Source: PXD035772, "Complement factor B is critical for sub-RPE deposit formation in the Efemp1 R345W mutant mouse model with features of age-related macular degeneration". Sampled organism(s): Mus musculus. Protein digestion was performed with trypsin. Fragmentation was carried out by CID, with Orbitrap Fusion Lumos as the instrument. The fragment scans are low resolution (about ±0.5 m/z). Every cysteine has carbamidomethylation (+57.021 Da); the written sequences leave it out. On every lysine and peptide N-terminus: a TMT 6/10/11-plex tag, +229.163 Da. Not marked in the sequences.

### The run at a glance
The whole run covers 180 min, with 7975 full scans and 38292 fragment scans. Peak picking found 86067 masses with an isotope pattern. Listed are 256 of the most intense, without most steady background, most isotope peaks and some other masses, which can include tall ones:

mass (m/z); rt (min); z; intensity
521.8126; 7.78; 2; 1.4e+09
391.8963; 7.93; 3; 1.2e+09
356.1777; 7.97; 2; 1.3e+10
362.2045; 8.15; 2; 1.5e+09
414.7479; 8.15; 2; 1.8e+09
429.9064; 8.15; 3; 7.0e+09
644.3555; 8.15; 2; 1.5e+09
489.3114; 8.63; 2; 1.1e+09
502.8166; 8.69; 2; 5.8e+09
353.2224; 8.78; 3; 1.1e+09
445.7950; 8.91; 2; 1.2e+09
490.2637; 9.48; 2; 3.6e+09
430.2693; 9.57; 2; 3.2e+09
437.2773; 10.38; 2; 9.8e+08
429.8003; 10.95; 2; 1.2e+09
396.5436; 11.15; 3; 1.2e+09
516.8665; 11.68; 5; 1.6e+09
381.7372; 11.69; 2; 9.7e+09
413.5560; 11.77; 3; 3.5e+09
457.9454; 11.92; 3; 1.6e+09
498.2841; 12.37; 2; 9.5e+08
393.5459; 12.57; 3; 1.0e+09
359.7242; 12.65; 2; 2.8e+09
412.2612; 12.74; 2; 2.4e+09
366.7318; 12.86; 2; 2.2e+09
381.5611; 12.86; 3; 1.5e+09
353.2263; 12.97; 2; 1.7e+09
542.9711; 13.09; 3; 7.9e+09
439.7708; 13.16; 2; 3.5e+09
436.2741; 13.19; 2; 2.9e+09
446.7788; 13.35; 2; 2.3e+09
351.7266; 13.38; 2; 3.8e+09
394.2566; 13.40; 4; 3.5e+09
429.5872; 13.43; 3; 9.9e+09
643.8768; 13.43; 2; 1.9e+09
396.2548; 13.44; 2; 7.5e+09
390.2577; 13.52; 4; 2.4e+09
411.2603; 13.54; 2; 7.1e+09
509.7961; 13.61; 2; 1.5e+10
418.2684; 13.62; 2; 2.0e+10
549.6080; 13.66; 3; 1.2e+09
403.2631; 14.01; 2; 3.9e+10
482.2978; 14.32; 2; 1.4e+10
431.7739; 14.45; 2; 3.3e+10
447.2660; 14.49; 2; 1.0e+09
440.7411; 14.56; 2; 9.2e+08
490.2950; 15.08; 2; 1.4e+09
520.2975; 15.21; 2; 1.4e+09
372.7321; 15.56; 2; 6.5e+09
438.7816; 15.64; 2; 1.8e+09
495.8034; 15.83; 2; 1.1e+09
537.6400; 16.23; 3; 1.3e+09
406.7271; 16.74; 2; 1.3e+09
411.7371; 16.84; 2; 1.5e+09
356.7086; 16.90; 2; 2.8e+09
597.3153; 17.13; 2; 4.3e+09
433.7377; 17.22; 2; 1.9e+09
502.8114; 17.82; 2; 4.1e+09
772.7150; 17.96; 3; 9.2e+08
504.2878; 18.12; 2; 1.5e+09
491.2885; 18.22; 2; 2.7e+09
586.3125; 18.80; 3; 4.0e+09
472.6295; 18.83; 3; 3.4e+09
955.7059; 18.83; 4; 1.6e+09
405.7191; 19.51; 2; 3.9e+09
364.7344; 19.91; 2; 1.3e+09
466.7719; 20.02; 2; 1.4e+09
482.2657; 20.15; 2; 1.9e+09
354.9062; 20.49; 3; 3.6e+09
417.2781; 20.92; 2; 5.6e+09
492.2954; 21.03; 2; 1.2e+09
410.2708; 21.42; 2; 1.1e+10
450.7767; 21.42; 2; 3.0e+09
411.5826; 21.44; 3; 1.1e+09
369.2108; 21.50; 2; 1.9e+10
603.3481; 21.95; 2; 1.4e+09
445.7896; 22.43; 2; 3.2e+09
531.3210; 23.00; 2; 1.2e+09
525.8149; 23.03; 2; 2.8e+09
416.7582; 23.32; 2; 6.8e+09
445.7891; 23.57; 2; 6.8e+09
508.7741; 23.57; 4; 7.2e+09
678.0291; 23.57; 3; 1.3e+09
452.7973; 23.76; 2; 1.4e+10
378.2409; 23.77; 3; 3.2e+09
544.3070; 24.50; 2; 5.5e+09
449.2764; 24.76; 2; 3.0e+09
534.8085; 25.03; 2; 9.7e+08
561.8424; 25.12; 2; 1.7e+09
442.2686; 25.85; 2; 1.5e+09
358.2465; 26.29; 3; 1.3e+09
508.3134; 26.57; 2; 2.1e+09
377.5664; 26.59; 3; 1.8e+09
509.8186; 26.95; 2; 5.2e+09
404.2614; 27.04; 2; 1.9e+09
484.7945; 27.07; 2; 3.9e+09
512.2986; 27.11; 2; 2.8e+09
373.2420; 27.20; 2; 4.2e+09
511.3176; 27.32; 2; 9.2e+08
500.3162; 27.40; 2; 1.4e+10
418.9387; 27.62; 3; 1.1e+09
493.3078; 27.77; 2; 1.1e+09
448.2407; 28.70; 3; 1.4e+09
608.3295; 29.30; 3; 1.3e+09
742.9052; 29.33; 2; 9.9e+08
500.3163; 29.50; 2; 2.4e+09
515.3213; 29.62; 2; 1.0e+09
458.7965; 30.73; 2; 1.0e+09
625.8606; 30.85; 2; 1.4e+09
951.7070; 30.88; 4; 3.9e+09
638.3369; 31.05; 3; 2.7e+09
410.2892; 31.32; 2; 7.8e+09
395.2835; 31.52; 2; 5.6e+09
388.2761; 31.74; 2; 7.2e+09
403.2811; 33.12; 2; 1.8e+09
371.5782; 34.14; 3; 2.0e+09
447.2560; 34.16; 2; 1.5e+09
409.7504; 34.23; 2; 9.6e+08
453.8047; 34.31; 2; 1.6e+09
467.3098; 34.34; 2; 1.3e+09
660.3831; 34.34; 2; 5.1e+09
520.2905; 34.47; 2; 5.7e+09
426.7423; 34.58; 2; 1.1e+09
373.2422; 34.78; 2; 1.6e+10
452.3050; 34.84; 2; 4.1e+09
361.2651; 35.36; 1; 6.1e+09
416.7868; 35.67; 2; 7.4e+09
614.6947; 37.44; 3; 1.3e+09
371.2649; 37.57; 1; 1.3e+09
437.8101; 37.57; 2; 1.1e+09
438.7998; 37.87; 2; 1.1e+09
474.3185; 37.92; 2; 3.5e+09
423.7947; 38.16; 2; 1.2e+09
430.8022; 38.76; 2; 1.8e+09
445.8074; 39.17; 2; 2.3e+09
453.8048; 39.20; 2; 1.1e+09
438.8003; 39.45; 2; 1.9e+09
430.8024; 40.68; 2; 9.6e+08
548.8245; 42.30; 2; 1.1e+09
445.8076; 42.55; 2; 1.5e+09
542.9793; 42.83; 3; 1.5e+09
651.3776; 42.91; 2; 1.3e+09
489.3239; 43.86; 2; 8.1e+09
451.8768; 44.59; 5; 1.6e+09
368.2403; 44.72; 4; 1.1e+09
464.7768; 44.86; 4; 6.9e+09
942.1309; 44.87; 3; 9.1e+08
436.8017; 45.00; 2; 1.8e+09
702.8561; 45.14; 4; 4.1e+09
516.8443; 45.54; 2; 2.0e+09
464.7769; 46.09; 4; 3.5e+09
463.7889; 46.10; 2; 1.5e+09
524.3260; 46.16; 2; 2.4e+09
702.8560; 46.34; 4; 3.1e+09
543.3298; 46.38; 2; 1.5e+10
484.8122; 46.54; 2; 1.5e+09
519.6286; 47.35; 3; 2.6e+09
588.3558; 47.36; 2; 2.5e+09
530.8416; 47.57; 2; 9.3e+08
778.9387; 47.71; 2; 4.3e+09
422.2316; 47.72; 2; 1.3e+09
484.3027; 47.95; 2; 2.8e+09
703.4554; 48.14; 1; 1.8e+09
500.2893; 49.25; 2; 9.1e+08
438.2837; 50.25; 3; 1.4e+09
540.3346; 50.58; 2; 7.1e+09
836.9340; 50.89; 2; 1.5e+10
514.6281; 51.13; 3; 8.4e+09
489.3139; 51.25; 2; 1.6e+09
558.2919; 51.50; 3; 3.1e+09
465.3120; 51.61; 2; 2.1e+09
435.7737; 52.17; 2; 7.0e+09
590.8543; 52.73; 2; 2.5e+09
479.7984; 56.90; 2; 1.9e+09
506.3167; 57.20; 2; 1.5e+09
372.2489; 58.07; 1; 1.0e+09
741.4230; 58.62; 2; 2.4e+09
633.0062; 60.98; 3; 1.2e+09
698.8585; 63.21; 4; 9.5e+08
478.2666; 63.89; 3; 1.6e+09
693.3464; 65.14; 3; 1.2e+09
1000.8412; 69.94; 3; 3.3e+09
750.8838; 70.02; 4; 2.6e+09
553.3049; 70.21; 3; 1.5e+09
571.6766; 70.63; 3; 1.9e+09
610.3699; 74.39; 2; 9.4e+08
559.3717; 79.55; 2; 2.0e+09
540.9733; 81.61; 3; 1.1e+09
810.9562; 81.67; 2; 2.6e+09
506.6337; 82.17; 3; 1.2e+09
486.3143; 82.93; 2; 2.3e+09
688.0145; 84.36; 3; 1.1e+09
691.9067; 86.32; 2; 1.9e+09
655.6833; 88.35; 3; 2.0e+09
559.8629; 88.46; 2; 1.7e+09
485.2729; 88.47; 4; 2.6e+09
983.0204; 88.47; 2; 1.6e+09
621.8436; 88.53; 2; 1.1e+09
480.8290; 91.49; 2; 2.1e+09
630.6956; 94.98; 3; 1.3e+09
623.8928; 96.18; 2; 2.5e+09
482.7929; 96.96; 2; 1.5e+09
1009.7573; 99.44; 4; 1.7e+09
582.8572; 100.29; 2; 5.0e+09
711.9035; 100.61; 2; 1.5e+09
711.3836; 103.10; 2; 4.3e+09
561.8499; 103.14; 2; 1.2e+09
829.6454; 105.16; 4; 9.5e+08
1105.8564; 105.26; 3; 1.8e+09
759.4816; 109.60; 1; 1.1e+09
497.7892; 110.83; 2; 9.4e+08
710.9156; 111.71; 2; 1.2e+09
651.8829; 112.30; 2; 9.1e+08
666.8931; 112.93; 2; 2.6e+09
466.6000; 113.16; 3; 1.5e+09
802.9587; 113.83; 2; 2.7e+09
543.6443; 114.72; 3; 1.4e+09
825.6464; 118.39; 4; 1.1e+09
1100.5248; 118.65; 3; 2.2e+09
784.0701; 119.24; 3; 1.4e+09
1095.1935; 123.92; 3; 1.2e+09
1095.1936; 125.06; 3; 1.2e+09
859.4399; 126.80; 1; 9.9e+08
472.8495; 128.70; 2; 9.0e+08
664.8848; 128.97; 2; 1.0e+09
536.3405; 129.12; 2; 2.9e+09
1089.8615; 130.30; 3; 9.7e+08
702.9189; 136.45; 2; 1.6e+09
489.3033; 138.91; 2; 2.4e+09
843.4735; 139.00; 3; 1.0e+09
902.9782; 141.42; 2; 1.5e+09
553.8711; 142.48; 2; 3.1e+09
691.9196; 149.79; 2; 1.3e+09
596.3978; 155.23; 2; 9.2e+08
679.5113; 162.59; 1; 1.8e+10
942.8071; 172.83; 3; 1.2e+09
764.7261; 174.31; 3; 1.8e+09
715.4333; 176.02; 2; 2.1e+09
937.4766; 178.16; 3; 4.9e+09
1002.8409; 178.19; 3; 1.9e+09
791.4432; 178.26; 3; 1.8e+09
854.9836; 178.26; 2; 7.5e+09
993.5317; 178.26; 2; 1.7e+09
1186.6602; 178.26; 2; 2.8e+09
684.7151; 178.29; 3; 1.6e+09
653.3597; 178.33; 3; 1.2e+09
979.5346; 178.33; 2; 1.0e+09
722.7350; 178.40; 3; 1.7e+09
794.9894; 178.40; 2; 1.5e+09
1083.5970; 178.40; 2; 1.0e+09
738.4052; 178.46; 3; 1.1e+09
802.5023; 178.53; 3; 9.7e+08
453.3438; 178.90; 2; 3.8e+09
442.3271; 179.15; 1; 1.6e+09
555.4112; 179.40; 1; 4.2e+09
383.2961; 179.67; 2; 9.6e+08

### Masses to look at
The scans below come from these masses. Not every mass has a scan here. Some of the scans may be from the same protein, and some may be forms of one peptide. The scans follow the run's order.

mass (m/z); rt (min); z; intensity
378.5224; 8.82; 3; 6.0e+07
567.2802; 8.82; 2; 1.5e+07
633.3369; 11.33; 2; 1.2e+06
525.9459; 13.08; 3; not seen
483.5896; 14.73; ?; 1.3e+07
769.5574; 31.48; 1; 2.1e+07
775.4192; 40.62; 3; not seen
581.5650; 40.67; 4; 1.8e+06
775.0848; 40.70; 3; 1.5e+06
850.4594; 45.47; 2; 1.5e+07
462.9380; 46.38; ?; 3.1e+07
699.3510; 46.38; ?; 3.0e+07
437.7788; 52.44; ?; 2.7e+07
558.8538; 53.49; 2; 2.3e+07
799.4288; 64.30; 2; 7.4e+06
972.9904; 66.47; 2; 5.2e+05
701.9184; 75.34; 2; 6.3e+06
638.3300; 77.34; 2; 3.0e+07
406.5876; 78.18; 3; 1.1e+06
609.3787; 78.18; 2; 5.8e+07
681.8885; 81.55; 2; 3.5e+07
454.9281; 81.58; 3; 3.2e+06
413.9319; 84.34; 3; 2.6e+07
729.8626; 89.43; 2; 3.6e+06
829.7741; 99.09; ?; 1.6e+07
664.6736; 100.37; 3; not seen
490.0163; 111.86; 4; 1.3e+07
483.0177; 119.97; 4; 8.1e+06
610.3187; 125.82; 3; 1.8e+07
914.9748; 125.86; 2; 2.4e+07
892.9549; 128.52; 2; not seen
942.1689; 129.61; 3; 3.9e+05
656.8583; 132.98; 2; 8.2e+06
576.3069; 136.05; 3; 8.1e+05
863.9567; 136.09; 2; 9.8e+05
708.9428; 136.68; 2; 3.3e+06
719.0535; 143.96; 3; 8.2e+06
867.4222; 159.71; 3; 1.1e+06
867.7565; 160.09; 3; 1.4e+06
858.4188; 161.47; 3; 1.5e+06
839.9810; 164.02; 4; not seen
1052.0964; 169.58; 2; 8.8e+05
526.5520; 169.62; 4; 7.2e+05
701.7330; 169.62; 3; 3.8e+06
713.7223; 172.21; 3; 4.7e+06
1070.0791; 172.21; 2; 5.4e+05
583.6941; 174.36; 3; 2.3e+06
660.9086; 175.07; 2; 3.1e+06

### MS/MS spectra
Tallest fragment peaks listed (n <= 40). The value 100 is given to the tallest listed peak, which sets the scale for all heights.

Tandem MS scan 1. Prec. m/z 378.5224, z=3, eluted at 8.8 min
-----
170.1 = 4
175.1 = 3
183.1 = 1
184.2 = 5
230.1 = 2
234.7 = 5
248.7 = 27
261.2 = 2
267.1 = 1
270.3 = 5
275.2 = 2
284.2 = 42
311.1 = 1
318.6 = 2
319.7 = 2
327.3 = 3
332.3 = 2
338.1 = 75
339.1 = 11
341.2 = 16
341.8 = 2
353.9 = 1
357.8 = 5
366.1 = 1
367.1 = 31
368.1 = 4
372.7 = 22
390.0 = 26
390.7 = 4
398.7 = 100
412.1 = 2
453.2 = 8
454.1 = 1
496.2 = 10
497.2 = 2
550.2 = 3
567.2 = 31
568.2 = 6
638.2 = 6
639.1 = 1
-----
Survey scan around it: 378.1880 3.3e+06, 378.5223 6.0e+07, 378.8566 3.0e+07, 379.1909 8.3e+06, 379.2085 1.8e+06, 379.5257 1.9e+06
Hits:
  HEANDYR	99%
Protein: Glial fibrillary acidic protein (Gfap, P03995)
Annotation: 175.1 y1, 184.2 b1 2+, 248.7 b2 2+, 284.2 y4 2+ or b3 2+, 319.7 y5 2+, 338.1 y2, 341.2 b4 2+, 367.1 b1, 368.1 b1 M+1, 372.7 precursor-H2O 3+, 390.0 b5-H2O 2+ or b5-NH3 2+, 398.7 b5 2+, 453.2 y3, 454.1 y3 M+1, 496.2 b2, 497.2 b2 M+1, 567.2 y4, 568.2 y4 M+1, 638.2 y5, 639.1 y5 M+1

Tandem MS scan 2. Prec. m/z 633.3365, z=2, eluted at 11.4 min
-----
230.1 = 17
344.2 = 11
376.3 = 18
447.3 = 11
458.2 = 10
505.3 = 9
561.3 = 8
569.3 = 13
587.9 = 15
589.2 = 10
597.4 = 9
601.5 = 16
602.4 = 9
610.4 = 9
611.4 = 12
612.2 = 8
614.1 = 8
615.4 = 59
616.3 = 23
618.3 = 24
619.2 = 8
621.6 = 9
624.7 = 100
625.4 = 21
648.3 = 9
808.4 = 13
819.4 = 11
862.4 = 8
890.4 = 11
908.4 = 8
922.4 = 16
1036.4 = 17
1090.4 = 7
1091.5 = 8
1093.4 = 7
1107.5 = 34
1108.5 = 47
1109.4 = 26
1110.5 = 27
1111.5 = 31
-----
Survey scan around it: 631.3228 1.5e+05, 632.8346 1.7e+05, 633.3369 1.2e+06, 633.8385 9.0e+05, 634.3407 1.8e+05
Hits:
  NNCSNAK	99%
Protein: Potassium voltage-gated channel subfamily A member 4 (Kcna4, Q61423)
Annotation: 344.2 b1, 376.3 y1, 447.3 y2, 458.2 b2, 561.3 y3, 618.3 b3, 619.2 b3 M+1, 624.7 precursor-H2O 2+, 648.3 y4, 808.4 y5, 819.4 b5, 862.4 a6, 890.4 b6, 922.4 y6

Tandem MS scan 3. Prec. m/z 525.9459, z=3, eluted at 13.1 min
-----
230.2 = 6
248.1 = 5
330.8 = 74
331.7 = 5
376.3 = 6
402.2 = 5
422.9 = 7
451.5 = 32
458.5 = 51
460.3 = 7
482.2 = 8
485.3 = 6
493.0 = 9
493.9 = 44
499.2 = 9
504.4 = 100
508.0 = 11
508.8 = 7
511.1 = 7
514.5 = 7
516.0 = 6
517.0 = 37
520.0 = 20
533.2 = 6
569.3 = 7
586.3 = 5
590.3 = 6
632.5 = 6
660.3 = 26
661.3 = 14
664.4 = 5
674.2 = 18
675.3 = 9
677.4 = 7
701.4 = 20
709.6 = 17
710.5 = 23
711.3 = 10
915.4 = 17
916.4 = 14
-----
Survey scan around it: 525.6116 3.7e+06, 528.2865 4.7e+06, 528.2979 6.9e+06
Hits:
  TAMGSNQASPARR	99%
Protein: Protein Niban 1 (Niban1, Q3UW53)
Annotation: 330.8 y2 or b1, 460.3 b7 2+, 493.9 y9 2+, 499.2 y4, 520.0 precursor-H2O 3+, 533.2 b3, 586.3 y5, 590.3 b4, 701.4 b12 2+

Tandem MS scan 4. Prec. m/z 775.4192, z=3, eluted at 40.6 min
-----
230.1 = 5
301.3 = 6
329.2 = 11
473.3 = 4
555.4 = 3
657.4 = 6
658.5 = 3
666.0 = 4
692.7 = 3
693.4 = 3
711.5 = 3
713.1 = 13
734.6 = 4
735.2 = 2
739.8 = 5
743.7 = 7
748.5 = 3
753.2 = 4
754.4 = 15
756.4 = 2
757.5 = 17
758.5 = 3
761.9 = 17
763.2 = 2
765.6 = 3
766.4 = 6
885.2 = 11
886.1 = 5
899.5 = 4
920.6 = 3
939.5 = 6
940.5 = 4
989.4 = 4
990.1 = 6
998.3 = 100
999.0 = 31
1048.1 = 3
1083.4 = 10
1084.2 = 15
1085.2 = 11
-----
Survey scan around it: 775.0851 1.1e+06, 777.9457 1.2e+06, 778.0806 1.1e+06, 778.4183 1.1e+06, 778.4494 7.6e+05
Hits:
  VPESQEGSGQRPGQPSPK picked at isotope +1	85%
  anything else	15%
Protein: Zinc finger protein 629 (Znf629, Q6A085)
Annotation: 301.3 a1, 329.2 b1, 473.3 y2, 555.4 b3, 657.4 y4, 658.5 y4 M+1, 713.1 y12 2+, 885.2 y15 2+, 899.5 b6, 998.3 y17 2+

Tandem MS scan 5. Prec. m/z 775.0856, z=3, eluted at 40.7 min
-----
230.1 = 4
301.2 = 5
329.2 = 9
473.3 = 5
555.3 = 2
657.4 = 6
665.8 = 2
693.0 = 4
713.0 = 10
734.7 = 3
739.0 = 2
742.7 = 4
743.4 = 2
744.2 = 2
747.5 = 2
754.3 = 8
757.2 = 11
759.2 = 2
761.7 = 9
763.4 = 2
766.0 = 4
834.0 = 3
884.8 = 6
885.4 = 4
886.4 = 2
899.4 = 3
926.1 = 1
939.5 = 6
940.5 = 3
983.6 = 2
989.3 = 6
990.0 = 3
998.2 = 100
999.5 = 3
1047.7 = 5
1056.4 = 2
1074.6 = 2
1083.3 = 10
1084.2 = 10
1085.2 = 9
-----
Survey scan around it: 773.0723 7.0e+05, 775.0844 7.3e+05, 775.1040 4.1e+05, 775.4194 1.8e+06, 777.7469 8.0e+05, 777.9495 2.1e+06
Hits:
  VPESQEGSGQRPGQPSPK	90%
Protein: Zinc finger protein 629 (Znf629, Q6A085)
Annotation: 301.2 a1, 329.2 b1, 473.3 y2, 555.3 b3, 657.4 y4, 693.0 b11 2+, 713.0 y12 2+, 834.0 b14 2+, 884.8 y15 2+, 899.4 b6, 939.5 y7, 998.2 y17 2+

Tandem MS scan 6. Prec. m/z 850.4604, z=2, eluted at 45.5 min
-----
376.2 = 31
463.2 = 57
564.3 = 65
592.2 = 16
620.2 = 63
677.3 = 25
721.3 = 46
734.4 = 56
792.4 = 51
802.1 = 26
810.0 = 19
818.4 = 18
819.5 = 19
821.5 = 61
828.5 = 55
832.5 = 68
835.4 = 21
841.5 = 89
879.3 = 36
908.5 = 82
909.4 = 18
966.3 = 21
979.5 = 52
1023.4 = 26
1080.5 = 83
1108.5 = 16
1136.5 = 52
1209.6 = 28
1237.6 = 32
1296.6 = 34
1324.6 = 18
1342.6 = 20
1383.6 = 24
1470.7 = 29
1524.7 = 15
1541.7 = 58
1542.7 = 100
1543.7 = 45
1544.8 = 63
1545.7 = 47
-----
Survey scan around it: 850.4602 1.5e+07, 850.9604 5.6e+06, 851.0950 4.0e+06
Hits:
  SSSETASSGLTSK	99%
Protein: CDKN2A-interacting protein (Cdkn2aip, Q8BI72)
Annotation: 376.2 y1 or a2, 463.2 y2 or a3, 564.3 y3, 592.2 a4, 620.2 b4, 677.3 y4, 721.3 b5, 734.4 y5, 792.4 b6, 821.5 y6, 841.5 precursor-H2O 2+, 879.3 b7, 908.5 y7, 909.4 y7 M+1, 966.3 b8, 979.5 y8, 1023.4 b9, 1080.5 y9, 1108.5 a10, 1136.5 b10, 1209.6 y10, 1237.6 b11, 1296.6 y11, 1324.6 b12, 1383.6 y12

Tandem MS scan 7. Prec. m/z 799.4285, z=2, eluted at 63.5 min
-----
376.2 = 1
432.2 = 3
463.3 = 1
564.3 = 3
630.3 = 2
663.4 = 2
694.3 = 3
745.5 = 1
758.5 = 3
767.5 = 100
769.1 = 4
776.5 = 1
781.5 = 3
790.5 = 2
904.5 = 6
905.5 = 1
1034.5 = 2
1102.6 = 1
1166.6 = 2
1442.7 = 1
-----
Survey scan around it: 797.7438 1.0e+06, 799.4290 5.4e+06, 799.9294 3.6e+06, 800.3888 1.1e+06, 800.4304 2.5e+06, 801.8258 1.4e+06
Hits:
  SDM[+15.9949]DQIVTSK	99%
Protein: Protein Niban 1 (Niban1, Q3UW53)
Annotation: 376.2 y1, 432.2 b2, 463.3 y2, 564.3 y3, 663.4 y4, 694.3 b4, 758.5 y5-H2O, 776.5 y5, 904.5 y6, 905.5 y6 M+1, 1034.5 b7, 1166.6 y8

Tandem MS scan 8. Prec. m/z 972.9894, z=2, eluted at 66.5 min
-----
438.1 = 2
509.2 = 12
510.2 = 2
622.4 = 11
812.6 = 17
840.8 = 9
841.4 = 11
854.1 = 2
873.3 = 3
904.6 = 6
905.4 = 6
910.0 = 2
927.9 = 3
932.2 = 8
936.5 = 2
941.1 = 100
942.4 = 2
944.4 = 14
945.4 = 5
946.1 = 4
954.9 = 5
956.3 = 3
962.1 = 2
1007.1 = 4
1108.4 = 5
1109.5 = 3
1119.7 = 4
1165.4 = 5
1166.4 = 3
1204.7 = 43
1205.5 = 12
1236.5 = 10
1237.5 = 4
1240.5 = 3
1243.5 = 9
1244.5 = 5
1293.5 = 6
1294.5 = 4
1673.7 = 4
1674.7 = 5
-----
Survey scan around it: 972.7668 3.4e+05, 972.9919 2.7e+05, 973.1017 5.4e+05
Hits:
  M[+15.9949]SGGQSGYELNEAK	60%
  anything else	40%
Protein: Protein WWC2 (Wwc2, Q6NXJ0), if the peptide is right
Annotation: 932.2 y6

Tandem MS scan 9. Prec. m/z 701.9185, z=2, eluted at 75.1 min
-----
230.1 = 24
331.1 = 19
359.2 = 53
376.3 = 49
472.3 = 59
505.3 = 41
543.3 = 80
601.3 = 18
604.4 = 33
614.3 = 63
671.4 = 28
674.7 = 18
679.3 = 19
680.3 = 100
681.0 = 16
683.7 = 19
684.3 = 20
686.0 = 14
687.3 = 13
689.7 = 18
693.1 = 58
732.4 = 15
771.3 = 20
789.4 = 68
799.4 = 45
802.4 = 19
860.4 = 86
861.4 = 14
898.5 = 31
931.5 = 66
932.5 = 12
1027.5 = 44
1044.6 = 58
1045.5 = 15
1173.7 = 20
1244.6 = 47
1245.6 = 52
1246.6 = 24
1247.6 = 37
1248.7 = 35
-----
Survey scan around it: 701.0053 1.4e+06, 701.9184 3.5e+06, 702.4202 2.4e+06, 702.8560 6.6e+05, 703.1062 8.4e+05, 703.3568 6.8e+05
Hits:
  ELAAGQVEK	99%
Protein: E3 ubiquitin-protein ligase RBBP6 (Rbbp6, P97868)
Annotation: 331.1 a1, 359.2 b1, 376.3 y1, 472.3 b2, 505.3 y2, 543.3 b3, 604.4 y3, 614.3 b4, 671.4 b5, 693.1 precursor-H2O 2+, 732.4 y4, 789.4 y5, 799.4 b6, 860.4 y6, 861.4 y6 M+1, 898.5 b7, 931.5 y7, 932.5 y7 M+1, 1027.5 b8, 1044.6 y8, 1045.5 y8 M+1

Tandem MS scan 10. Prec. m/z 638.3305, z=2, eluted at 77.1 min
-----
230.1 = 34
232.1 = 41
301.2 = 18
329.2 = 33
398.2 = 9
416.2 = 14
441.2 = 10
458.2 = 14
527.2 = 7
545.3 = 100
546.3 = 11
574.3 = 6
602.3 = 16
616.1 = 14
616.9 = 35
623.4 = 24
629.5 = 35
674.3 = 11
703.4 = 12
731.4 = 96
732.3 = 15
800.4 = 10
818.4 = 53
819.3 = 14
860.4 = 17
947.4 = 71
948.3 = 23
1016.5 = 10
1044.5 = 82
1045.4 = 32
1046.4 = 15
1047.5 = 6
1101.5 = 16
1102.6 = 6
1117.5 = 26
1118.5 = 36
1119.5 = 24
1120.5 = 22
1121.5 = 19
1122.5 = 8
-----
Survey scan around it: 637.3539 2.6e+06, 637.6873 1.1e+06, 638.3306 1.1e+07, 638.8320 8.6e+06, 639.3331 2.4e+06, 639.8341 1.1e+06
Hits:
  VSWESPEGR	99%
Protein: Sushi-repeat-containing protein SRPX (Srpx, Q9R0M3)
Annotation: 230.1 y4 2+, 232.1 y2, 301.2 a1, 329.2 b1, 398.2 b2-H2O, 416.2 b2, 441.2 y4-NH3, 458.2 y4, 527.2 y5-H2O, 545.3 y5, 546.3 y5 M+1, 574.3 a3, 602.3 b3, 629.5 precursor-H2O 2+, 674.3 y6, 731.4 b4, 732.3 b4 M+1, 800.4 b5-H2O, 818.4 b5, 819.3 b5 M+1, 860.4 y7, 947.4 y8, 948.3 y8 M+1, 1016.5 a7, 1044.5 b7, 1045.4 b7 M+1, 1101.5 b8, 1102.6 b8 M+1

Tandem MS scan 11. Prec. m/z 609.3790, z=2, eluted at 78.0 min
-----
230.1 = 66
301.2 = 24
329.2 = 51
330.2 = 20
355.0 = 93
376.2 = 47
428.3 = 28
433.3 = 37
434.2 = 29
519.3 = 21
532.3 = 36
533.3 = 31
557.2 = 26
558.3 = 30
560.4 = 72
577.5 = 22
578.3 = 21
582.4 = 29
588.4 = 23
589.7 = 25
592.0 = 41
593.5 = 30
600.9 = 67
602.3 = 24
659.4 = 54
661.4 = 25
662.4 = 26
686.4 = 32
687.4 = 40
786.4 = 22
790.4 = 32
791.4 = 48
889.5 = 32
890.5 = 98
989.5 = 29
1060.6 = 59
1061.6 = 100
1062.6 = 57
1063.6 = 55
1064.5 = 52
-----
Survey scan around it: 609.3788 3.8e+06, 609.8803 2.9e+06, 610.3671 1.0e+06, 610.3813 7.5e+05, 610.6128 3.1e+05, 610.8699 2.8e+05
Hits:
  VVEEVGK	99%
Protein: Cytosolic 10-formyltetrahydrofolate dehydrogenase (Aldh1l1, Q8R0Y6)
Annotation: 301.2 a1, 329.2 b1, 376.2 y1, 428.3 b2, 433.3 y2, 532.3 y3, 557.2 b3, 661.4 y4, 686.4 b4, 790.4 y5, 889.5 y6

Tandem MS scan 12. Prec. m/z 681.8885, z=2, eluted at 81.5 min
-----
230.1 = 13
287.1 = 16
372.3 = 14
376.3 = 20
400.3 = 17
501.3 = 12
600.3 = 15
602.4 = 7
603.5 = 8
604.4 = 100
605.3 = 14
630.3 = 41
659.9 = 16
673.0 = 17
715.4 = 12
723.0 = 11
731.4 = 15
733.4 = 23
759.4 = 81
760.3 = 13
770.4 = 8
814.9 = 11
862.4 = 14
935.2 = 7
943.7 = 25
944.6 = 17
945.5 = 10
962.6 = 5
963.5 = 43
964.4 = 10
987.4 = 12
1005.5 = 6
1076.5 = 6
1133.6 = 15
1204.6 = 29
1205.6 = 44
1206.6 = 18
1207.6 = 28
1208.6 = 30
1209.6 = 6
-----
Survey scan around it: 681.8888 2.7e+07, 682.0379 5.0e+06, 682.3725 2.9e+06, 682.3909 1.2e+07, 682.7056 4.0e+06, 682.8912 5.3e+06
Hits:
  GITEEPMK	99%
Protein: Apoptotic chromatin condensation inducer in the nucleus (Acin1, Q9JIX8)
Annotation: 287.1 b1, 372.3 a2, 376.3 y1, 400.3 b2, 501.3 b3, 602.4 a4, 604.4 y3, 605.3 y3 M+1, 630.3 b4, 673.0 precursor-H2O 2+, 715.4 y4-H2O, 731.4 a5, 733.4 y4, 759.4 b5, 760.3 b5 M+1, 862.4 y5, 963.5 y6, 964.4 y6 M+1, 987.4 b7, 1076.5 y7

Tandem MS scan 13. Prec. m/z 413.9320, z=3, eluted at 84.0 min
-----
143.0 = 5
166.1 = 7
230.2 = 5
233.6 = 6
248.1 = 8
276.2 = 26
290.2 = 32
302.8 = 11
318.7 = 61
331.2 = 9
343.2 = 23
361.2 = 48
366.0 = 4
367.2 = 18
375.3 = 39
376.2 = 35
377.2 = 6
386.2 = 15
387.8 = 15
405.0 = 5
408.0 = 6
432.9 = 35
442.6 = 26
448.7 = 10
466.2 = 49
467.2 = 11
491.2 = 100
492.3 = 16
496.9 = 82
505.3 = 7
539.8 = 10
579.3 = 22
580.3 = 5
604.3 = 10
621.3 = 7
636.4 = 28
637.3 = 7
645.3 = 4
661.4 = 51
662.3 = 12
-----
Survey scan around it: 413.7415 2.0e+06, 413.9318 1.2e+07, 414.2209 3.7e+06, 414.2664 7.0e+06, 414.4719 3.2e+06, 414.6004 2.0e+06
Hits:
  LVPPGGNK	50%
  IVHADVK	15%
  anything else	35%
The evidence is split between these peptides.
Protein: Signal peptide peptidase-like 2B (Sppl2b, Q3TD49), if the peptide is right
Annotation, assuming the first: 302.8 y4 2+, 318.7 b4 2+, 343.2 b1, 408.0 precursor-H2O 3+, 432.9 b7 2+, 604.3 y4, 636.4 b4, 637.3 b4 M+1

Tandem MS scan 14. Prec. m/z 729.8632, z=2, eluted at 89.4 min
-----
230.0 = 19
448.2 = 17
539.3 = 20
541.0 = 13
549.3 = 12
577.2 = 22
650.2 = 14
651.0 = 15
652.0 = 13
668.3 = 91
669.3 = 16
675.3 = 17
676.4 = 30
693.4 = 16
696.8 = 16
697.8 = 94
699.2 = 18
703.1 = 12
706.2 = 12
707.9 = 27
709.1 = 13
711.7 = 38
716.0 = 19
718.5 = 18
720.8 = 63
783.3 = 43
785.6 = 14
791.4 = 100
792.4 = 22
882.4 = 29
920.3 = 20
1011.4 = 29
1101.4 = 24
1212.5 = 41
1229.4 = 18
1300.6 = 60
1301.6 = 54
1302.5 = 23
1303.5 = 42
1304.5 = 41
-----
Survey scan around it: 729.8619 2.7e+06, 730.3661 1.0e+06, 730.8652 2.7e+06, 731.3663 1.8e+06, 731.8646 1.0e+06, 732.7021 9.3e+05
Hits:
  GYVSNCTTATR	25%
  anything else	75%
Protein: Keratin-associated protein (Krtap24-1, Q8CAZ5) (or a close relative), if the peptide is right
Annotation: 448.2 y4, 549.3 y5 or b3, 720.8 precursor-H2O 2+, 1011.4 b7

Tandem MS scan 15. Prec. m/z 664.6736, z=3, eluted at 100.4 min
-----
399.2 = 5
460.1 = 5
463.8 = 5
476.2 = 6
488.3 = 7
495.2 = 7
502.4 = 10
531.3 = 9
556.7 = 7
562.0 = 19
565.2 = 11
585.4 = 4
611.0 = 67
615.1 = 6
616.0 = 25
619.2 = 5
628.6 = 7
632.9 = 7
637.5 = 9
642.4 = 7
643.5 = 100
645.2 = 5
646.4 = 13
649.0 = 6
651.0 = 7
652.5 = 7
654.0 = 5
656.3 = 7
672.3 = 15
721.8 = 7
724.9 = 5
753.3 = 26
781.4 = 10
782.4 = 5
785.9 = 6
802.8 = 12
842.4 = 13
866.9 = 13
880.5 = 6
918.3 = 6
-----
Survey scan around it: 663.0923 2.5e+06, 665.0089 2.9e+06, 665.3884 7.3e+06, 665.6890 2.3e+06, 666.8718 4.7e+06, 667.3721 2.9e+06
Hits:
  TSM[+15.9949]PYTDAVIHEVQR	90%
Protein: Cytochrome P450 2F2 (Cyp2f2, P33267)
Annotation: 531.3 y4, 565.2 b3, 781.4 y6, 782.4 y6 M+1, 880.5 y7

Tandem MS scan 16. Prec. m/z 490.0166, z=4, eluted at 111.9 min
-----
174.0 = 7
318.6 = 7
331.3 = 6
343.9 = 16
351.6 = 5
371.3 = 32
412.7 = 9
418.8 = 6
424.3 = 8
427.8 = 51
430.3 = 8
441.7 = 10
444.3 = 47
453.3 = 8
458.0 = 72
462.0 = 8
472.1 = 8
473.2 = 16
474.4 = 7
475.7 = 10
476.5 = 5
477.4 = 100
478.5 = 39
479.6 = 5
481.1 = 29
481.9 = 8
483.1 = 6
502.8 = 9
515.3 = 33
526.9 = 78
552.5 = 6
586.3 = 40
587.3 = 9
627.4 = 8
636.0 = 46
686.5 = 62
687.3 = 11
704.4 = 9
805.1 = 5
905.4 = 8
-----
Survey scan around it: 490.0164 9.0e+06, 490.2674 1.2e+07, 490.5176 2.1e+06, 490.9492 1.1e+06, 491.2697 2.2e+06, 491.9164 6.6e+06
Hits:
  DLGATW[+31.9898]VVLGHSERR	90%
Protein: Triosephosphate isomerase (Tpi1, P17751)
Annotation: 318.6 y8 3+, 331.3 y2, 351.6 y9 3+, 371.3 y6 2+, 424.3 y10 3+, 427.8 y7 2+, 430.3 a2, 453.3 b6 2+, 477.4 y8 2+, 502.8 b7 2+, 515.3 b3, 526.9 y9 2+, 552.5 b8 2+, 586.3 b4, 587.3 b4 M+1, 636.0 y10 2+, 686.5 y11 2+, 905.4 b6

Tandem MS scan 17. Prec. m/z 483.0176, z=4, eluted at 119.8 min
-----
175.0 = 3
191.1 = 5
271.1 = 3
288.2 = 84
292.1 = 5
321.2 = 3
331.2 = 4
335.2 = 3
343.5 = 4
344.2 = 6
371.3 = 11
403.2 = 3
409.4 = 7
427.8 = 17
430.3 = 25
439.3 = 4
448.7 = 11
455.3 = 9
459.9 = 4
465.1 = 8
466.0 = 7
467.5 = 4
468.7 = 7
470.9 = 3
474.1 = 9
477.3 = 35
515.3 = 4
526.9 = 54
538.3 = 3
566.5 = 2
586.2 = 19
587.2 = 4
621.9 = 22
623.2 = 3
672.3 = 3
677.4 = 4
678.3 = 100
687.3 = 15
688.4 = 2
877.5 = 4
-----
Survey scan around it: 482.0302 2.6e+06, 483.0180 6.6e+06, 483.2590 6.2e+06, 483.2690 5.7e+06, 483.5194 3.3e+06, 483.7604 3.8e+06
Compared with scan 16, this peptide measures about 28.00 Da lighter. Recurring here: scan 16's b3, b4, y2, y6 2+, y7 2+, y8 2+ and y9 2+. Moved by the same mass, divided by the ion's charge: scan 16's b6 to 877.5, b8 2+ to 538.3, y10 2+ to 621.9, y11 2+ to 672.3.
Hits:
  DLGATW[+3.9949]VVLGHSERR	90%
Protein: Triosephosphate isomerase (Tpi1, P17751)
Annotation: 175.0 y1, 331.2 y2, 371.3 y6 2+, 427.8 y7 2+, 430.3 a2, 448.7 y11 3+, 477.3 y8 2+, 515.3 b3, 526.9 y9 2+, 538.3 b8 2+, 586.2 b4, 587.2 b4 M+1, 621.9 y10 2+, 672.3 y11 2+, 687.3 b5, 688.4 b5 M+1, 877.5 b6

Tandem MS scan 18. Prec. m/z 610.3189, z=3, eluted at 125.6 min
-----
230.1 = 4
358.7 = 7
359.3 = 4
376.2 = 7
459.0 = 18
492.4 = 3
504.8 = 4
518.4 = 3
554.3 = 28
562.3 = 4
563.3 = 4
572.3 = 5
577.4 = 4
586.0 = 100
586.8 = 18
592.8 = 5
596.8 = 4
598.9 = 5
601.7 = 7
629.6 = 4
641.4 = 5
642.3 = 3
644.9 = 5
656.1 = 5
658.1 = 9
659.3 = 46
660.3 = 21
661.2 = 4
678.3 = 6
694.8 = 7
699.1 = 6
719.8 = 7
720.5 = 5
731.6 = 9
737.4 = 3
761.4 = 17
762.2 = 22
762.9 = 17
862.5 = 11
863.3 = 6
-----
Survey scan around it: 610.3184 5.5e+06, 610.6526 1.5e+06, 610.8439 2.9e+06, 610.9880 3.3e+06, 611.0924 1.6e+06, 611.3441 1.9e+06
Hits:
  DNLSPPLGQCLTER	90%
Protein: Prothrombin (F2, P19221)
Annotation: 459.0 b2, 518.4 y4, 554.3 b3-H2O, 572.3 b3, 586.0 y10 2+, 629.6 y11 2+, 641.4 b4-H2O, 659.3 b4, 660.3 b4 M+1, 678.3 y5

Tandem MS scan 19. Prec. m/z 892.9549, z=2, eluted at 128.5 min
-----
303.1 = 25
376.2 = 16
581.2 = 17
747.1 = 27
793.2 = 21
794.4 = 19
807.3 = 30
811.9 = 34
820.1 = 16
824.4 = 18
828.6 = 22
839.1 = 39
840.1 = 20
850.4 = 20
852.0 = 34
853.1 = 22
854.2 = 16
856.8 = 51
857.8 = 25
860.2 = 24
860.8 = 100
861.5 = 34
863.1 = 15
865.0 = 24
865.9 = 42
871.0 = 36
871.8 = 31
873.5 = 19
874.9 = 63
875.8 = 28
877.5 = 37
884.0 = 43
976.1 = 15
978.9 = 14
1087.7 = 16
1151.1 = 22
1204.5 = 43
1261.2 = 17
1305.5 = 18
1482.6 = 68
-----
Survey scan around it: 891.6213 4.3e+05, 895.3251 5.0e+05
Hits:
  SYTPETFAQLDQR	60%
  anything else	40%
Protein: 5-oxoprolinase (Oplah, Q8K010), if the peptide is right
Annotation: 303.1 y2, 581.2 b3, 807.3 b5, 877.5 y7, 884.0 precursor-H2O 2+, 1204.5 y10, 1305.5 y11, 1482.6 b11

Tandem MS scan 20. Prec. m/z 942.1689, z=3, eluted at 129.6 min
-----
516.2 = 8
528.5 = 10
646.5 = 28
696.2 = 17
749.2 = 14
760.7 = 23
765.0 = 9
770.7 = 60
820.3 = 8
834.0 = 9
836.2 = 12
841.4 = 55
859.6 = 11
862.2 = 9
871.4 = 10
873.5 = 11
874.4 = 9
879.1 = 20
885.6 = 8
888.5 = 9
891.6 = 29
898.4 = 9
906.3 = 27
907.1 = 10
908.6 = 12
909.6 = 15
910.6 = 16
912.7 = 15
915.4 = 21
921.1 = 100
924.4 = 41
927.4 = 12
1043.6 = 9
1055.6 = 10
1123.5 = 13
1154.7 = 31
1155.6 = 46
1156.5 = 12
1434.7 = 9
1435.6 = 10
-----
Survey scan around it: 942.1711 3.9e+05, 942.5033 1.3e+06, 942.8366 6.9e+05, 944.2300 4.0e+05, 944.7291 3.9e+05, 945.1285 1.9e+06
Hits:
  EQLAQQQVHVEM[+15.9949]DVAKPDLTA	99%
Protein: Glial fibrillary acidic protein (Gfap, P03995)
Annotation: 516.2 y5, 528.5 b7 2+, 646.5 b9 2+, 696.2 b10 2+, 760.7 b11 2+, 770.7 b16 3+, 834.0 b12 2+, 836.2 y13 2+, 841.4 b18 3+, 873.5 y6, 879.1 b19 3+, 885.6 y14 2+, 891.6 b13 2+, 909.6 b6-H2O, 912.7 b20 3+, 1043.6 y8, 1055.6 b7, 1154.7 b8, 1155.6 b16 2+, 1434.7 y11

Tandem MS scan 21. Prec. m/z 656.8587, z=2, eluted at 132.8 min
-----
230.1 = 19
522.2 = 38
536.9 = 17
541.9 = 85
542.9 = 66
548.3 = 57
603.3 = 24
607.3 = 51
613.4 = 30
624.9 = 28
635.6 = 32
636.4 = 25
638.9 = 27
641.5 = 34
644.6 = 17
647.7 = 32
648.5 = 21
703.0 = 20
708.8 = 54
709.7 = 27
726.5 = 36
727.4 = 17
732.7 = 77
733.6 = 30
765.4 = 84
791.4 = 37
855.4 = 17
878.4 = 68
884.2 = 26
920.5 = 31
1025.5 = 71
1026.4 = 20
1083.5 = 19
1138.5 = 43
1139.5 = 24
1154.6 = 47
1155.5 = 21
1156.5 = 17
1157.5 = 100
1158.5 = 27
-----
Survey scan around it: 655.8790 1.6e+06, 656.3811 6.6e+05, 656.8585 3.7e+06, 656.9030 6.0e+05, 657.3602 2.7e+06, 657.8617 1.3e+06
Hits:
  YENELFLR	99%
Protein: Keratin, type I cytoskeletal 16 (Krt16, Q9Z2K1) (or a close relative)
Annotation: 522.2 b2, 548.3 y4, 647.7 precursor-H2O 2+, 765.4 b4, 791.4 y6, 878.4 b5, 920.5 y7, 1025.5 b6, 1026.4 b6 M+1, 1138.5 b7, 1139.5 b7 M+1

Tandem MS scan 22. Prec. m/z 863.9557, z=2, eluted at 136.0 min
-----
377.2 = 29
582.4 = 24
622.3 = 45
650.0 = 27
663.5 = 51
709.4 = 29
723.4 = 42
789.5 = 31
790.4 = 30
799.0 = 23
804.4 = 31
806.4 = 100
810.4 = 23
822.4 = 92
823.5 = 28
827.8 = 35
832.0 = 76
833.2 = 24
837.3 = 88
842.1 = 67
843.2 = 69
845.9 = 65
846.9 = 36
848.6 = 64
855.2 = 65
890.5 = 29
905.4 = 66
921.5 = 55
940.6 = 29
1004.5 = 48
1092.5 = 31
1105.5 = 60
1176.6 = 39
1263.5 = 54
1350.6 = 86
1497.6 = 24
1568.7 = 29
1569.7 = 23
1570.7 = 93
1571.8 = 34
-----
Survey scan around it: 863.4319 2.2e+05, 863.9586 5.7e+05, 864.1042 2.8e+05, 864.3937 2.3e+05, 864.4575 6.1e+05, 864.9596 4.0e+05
Hits:
  FSSATVVGNAFQGGR	99%
Protein: Grifin (Grifin, Q9D1U0)
Annotation: 377.2 b1, 622.3 b4, 723.4 b5, 804.4 b6-H2O, 806.4 y8, 822.4 b6, 823.5 b6 M+1, 855.2 precursor-H2O 2+, 905.4 y9, 921.5 b7, 1004.5 y10, 1092.5 b9, 1105.5 y11, 1176.6 y12, 1263.5 y13, 1350.6 y14

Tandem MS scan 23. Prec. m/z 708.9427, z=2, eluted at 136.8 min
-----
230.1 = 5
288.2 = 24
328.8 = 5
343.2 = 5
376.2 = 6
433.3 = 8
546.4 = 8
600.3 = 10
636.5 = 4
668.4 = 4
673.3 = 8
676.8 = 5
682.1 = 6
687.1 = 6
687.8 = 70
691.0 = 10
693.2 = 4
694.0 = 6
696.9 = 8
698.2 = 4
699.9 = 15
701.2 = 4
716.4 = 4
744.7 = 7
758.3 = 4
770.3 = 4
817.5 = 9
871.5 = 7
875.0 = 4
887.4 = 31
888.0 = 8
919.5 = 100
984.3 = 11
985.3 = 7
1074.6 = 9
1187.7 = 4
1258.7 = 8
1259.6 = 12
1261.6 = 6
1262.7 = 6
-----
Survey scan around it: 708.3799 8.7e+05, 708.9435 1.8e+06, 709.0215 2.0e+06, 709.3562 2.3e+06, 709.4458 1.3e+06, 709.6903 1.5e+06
Hits:
  LQETGLLGK	99%
Protein: Histone deacetylase 5 (Hdac5, Q9Z2V6)
Annotation: 343.2 b1, 376.2 y1, 433.3 y2, 546.4 y3, 600.3 b3, 699.9 precursor-H2O 2+, 716.4 y5, 758.3 b5, 817.5 y6, 871.5 b6, 1074.6 y8

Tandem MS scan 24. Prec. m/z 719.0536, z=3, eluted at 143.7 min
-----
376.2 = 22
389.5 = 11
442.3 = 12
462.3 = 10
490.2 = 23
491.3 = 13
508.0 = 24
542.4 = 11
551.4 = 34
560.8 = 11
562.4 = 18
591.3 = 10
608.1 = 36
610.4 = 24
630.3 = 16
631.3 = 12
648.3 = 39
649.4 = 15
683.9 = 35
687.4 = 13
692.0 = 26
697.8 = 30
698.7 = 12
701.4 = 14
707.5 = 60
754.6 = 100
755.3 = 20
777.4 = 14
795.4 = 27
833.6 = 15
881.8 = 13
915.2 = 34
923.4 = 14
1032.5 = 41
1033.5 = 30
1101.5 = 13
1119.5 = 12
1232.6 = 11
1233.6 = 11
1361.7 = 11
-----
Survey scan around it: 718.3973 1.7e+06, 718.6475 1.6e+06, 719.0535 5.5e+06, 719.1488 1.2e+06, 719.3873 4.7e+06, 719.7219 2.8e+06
Hits:
  PFDQTTISLQM[+15.9949]GTNK	99%
Protein: Calponin-3 (Cnn3, Q9DAW9)
Annotation: 376.2 y1, 462.3 y6 2+, 490.2 y2, 551.4 b8-H2O 2+, 562.4 y8 2+, 591.3 y3, 608.1 b9-H2O 2+, 630.3 y4-H2O, 648.3 y4, 649.4 y4 M+1, 754.6 b11 2+, 777.4 y5-H2O, 795.4 y5, 833.6 b13 2+, 915.2 y14 2+, 923.4 y6, 1032.5 b7, 1033.5 b7 M+1, 1119.5 b8, 1232.6 b9

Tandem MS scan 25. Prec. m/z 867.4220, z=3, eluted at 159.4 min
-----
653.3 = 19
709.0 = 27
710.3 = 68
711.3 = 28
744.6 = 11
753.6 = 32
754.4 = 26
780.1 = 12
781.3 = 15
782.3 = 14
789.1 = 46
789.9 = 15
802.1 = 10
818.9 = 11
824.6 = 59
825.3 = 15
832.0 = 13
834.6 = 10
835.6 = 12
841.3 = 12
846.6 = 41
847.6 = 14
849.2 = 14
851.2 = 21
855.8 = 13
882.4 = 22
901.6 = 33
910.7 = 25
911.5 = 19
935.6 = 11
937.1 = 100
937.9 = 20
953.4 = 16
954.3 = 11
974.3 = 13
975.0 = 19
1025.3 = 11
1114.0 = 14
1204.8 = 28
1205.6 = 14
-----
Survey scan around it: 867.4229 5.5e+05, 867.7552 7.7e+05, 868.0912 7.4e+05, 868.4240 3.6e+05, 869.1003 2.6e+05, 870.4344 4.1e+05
Hits:
  AFVEVNEEGTEAAAATAGMM[+15.9949]TVR	55%
  AFVEVNEEGTEAAAATAGM[+15.9949]MTVR	35%
The site of the modification is ambiguous.
Protein: Serpin B6 (Serpinb6, Q60854)
Annotation, assuming the first: 653.3 y5, 710.3 y6, 711.3 y6 M+1, 753.6 b12 2+, 781.3 y7, 789.1 b13 2+, 824.6 b14 2+, 882.4 y8, 901.6 b16-H2O 2+, 910.7 b16 2+, 937.1 b17-H2O 2+, 953.4 y9, 954.3 y9 M+1, 1114.0 b20 2+

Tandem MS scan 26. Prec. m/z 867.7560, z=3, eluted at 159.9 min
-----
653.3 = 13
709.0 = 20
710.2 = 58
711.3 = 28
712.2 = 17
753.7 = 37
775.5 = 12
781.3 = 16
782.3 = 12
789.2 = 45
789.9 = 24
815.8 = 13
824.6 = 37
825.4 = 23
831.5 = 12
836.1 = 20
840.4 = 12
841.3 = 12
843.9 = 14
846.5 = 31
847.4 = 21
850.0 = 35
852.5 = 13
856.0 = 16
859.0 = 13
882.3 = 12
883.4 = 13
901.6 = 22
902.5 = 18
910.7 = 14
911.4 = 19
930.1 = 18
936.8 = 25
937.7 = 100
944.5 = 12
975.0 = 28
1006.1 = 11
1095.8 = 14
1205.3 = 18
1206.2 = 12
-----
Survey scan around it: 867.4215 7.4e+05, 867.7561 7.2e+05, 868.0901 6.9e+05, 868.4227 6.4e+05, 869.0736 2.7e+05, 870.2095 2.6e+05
Hits:
  AFVEVNEEGTEAAAATAGMM[+15.9949]TVR picked at isotope +1	50%
  AFVEVNEEGTEAAAATAGM[+15.9949]MTVR picked at isotope +1	35%
The site of the modification is ambiguous.
Protein: Serpin B6 (Serpinb6, Q60854)
Annotation, assuming the first: 653.3 y5, 709.0 b11-H2O 2+, 710.2 y6, 711.3 y6 M+1, 753.7 b12 2+, 775.5 b5, 781.3 y7, 789.2 b13 2+, 824.6 b14 2+, 882.3 y8, 901.6 b16-H2O 2+, 910.7 b16 2+

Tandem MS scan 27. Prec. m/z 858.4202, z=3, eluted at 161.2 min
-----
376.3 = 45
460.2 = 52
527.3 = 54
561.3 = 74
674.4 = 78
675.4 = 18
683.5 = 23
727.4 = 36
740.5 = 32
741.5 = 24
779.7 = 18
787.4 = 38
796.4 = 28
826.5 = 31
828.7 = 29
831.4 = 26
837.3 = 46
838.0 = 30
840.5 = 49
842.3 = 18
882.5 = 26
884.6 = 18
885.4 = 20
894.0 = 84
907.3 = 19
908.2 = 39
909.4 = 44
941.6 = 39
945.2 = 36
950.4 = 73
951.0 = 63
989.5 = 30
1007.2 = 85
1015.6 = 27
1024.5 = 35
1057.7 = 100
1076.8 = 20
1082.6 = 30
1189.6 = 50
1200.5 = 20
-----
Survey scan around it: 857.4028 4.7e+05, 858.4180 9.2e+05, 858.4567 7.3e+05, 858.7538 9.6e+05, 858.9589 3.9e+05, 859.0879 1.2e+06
Hits:
  QM[+15.9949]QYLDSM[+15.9949]NGEDLLLTGEVR	90%
Protein: Ubiquinol-cytochrome c reductase complex assembly factor 1 (Uqcc1, Q9CWU6)
Annotation: 460.2 y4, 561.3 y5, 674.4 y6, 675.4 y6 M+1, 779.7 b11 2+, 787.4 y7, 796.4 b4, 837.3 b12 2+, 882.5 y8-H2O, 894.0 b13 2+, 909.4 b5, 941.6 b14-H2O 2+, 950.4 b14 2+, 1007.2 b15 2+, 1015.6 y9, 1024.5 b6, 1057.7 b16 2+, 1200.5 b19 2+

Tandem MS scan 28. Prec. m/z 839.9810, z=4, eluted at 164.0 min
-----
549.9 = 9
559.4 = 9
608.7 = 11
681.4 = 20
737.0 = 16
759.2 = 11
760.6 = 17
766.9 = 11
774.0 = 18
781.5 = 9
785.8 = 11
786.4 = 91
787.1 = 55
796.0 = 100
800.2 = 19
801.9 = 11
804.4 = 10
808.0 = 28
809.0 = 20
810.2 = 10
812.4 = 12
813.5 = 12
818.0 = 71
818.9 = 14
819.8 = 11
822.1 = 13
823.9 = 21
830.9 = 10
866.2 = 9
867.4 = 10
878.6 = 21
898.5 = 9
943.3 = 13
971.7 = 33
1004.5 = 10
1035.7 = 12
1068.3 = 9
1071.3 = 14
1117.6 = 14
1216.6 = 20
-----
Hits:
  NSTLNTSGLVAQGEALPIPGAHRPGLVTK	90%
Protein: Cytosolic 10-formyltetrahydrofolate dehydrogenase (Aldh1l1, Q8R0Y6)
Annotation: 559.4 y3-NH3 or b9 2+, 681.4 y11 2+, 786.4 y13 2+, 801.9 b14 2+, 804.4 y22 3+, 878.6 y15 2+, 943.3 y16 2+, 971.7 y17 2+, 1004.5 b8, 1035.7 y18 2+, 1071.3 y19 2+, 1117.6 b9, 1216.6 b10

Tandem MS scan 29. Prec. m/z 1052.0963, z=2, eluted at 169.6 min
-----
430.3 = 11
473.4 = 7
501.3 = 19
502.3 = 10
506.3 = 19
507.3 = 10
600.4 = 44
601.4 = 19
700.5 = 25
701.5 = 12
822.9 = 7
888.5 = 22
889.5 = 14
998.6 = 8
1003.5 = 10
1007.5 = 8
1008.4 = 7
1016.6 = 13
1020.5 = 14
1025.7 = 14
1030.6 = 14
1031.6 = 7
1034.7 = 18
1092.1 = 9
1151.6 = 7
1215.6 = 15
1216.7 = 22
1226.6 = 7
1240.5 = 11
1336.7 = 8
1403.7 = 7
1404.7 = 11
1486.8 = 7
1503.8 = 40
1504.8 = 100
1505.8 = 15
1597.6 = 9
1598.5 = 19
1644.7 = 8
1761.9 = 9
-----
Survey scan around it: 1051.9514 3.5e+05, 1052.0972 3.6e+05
Hits:
  ISAVPANAFDSTPNLK	90%
Protein: Podocan (Podn, Q7TQ62)
Annotation: 430.3 b2, 473.4 a3, 501.3 b3, 600.4 b4, 601.4 b4 M+1, 700.5 y4, 701.5 y4 M+1, 888.5 y6, 889.5 y6 M+1, 1003.5 y7, 1215.6 b10, 1403.7 b12, 1486.8 y12-NH3, 1503.8 y12

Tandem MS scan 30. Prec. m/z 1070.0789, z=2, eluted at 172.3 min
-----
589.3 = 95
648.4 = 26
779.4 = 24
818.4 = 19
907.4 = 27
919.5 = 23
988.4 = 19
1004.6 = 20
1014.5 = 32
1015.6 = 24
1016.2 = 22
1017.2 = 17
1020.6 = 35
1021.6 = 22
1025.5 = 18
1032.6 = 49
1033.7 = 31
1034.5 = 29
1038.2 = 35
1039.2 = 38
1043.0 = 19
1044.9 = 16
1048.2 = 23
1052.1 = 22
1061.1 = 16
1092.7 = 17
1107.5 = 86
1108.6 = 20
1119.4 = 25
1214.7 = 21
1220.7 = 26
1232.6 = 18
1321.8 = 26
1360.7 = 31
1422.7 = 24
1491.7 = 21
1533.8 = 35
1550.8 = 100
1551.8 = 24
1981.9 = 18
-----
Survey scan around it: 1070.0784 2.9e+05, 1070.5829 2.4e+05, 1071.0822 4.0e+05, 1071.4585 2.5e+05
Relative to scan 24, this peptide measures about 16.00 Da lighter. Shared peaks include scan 24's b7, b9 and y4. Shifted by that mass: that scan's y5 to 779.4, y6 to 907.4.
Hits:
  PFDQTTISLQMGTNK	99%
Protein: Calponin-3 (Cnn3, Q9DAW9)
Annotation: 589.3 b3, 648.4 y4, 779.4 y5, 818.4 b5, 907.4 y6, 919.5 b6, 1004.6 a7, 1014.5 b7-H2O, 1020.6 y7, 1021.6 y7 M+1, 1032.6 b7, 1033.7 b7 M+1, 1061.1 precursor-H2O 2+, 1107.5 y8, 1108.6 y8 M+1, 1214.7 b9-H2O, 1220.7 y9, 1232.6 b9, 1321.8 y10, 1360.7 b10, 1422.7 y11, 1491.7 b11, 1533.8 y12-NH3, 1550.8 y12, 1551.8 y12 M+1

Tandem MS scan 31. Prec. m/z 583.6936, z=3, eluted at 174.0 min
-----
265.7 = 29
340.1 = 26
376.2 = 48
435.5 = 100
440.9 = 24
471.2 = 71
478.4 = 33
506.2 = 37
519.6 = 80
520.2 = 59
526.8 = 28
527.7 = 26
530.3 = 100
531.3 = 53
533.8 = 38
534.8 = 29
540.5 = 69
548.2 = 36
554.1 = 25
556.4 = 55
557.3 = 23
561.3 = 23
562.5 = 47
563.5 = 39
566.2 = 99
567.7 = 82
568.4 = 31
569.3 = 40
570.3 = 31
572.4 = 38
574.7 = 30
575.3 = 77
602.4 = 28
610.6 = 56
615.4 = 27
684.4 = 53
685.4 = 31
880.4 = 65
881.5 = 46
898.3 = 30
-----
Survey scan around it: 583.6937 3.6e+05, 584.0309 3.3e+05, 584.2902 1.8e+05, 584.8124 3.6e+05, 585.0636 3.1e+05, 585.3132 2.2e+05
Hits:
  NAGLVPVPELPGK	60%
  anything else	40%
Protein: Sorting nexin-11 (Snx11, Q91WL6), if the peptide is right
Annotation: 265.7 y3 2+, 376.2 y1, 435.5 y6 2+, 440.9 b7 2+, 530.3 y3, 554.1 b9 2+, 610.6 b10 2+, 684.4 b5, 685.4 b5 M+1, 880.4 b7, 881.5 b7 M+1

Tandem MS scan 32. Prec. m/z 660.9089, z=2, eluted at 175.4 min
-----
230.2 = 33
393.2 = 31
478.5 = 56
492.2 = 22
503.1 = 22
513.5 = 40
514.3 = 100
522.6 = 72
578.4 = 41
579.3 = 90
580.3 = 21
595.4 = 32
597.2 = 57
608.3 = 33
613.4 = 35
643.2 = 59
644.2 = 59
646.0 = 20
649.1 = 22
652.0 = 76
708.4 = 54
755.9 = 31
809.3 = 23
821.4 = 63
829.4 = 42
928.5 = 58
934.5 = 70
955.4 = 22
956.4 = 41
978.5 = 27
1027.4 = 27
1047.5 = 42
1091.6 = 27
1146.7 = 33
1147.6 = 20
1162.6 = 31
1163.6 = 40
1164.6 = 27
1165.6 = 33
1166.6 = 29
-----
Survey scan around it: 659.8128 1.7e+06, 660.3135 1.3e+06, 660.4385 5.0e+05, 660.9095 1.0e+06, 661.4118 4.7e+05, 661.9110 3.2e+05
Hits:
  YVSELILVR	99%
Protein: Platelet-derived growth factor receptor beta (Pdgfrb, P05622)
Annotation: 393.2 b1, 492.2 b2, 579.3 b3, 580.3 b3 M+1, 613.4 y5, 652.0 precursor-H2O 2+, 708.4 b4, 821.4 b5, 829.4 y7, 928.5 y8, 934.5 b6, 1047.5 b7, 1146.7 b8, 1147.6 b8 M+1

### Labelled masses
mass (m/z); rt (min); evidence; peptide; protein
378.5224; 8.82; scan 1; HEANDYR; Gfap
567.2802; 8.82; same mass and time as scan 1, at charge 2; HEANDYR; Gfap
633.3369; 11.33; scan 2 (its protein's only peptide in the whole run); NNCSNAK; Kcna4 (rests on one peptide)
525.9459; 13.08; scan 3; TAMGSNQASPARR; Niban1
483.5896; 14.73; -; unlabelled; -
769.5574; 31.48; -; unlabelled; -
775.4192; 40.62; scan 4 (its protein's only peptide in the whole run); VPESQEGSGQRPGQPSPK picked at isotope +1; Znf629 (rests on one peptide)
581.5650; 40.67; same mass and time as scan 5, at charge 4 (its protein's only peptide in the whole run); VPESQEGSGQRPGQPSPK; Znf629 (rests on one peptide)
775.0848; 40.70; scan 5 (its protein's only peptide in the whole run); VPESQEGSGQRPGQPSPK; Znf629 (rests on one peptide)
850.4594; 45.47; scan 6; SSSETASSGLTSK; Cdkn2aip
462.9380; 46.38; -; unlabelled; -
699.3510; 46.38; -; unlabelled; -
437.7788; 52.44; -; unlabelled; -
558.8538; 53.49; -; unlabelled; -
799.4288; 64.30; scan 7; SDM[+15.9949]DQIVTSK; Niban1
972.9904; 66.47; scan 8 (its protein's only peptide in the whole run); M[+15.9949]SGGQSGYELNEAK (uncertain); Wwc2, if the peptide is right (rests on one peptide)
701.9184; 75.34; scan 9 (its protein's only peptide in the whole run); ELAAGQVEK; Rbbp6 (rests on one peptide)
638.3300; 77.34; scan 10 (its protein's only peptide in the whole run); VSWESPEGR; Srpx (rests on one peptide)
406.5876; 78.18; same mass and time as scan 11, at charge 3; VVEEVGK; Aldh1l1
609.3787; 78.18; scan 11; VVEEVGK; Aldh1l1
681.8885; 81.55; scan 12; GITEEPMK; Acin1
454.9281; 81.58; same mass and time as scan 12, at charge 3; GITEEPMK; Acin1
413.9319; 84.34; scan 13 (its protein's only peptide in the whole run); LVPPGGNK (uncertain); Sppl2b, if the peptide is right (rests on one peptide)
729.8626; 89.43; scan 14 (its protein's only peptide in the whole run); GYVSNCTTATR (only a guess); Krtap24-1 (or a close relative), if the peptide is right (rests on one peptide)
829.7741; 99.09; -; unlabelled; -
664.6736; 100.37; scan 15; TSM[+15.9949]PYTDAVIHEVQR; Cyp2f2
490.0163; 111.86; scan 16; DLGATW[+31.9898]VVLGHSERR; Tpi1
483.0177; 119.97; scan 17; DLGATW[+3.9949]VVLGHSERR; Tpi1
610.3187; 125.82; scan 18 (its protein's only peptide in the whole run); DNLSPPLGQCLTER; F2 (rests on one peptide)
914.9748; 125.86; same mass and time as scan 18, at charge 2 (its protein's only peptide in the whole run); DNLSPPLGQCLTER; F2 (rests on one peptide)
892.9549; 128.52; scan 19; SYTPETFAQLDQR (uncertain); Oplah, if the peptide is right
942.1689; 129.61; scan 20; EQLAQQQVHVEM[+15.9949]DVAKPDLTA; Gfap
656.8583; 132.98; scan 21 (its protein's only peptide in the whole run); YENELFLR; Krt16 (or a close relative) (rests on one peptide)
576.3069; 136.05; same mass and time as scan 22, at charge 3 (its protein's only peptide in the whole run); FSSATVVGNAFQGGR; Grifin (rests on one peptide)
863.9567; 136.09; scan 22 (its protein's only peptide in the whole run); FSSATVVGNAFQGGR; Grifin (rests on one peptide)
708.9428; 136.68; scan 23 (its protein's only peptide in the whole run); LQETGLLGK; Hdac5 (rests on one peptide)
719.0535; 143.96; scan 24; PFDQTTISLQM[+15.9949]GTNK; Cnn3
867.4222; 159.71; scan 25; AFVEVNEEGTEAAAATAGMM[+15.9949]TVR (site uncertain); Serpinb6
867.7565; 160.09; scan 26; AFVEVNEEGTEAAAATAGMM[+15.9949]TVR picked at isotope +1 (site uncertain); Serpinb6
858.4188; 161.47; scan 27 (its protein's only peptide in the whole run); QM[+15.9949]QYLDSM[+15.9949]NGEDLLLTGEVR; Uqcc1 (rests on one peptide)
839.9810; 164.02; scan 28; NSTLNTSGLVAQGEALPIPGAHRPGLVTK; Aldh1l1
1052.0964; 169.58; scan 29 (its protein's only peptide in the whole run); ISAVPANAFDSTPNLK; Podn (rests on one peptide)
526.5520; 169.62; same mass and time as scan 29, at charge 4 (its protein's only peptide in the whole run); ISAVPANAFDSTPNLK; Podn (rests on one peptide)
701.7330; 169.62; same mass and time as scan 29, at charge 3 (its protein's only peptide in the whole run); ISAVPANAFDSTPNLK; Podn (rests on one peptide)
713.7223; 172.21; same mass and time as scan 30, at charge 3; PFDQTTISLQMGTNK; Cnn3
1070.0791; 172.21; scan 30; PFDQTTISLQMGTNK; Cnn3
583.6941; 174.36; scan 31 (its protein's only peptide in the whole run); NAGLVPVPELPGK (uncertain); Snx11, if the peptide is right (rests on one peptide)
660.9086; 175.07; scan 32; YVSELILVR; Pdgfrb

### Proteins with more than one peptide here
- Scans 1 and 20: 2 peptides of Glial fibrillary acidic protein (Gfap, P03995). These scans cover residues 210-230 and 277-283 of its 430 residues.
- Scans 3 and 7: 2 peptides of Protein Niban 1 (Niban1, Q3UW53). These scans cover residues 310-319 and 587-599 of its 926 residues.
- Scans 11 and 28: 2 peptides of Cytosolic 10-formyltetrahydrofolate dehydrogenase (Aldh1l1, Q8R0Y6). These scans cover residues 246-274 and 727-733 of its 902 residues.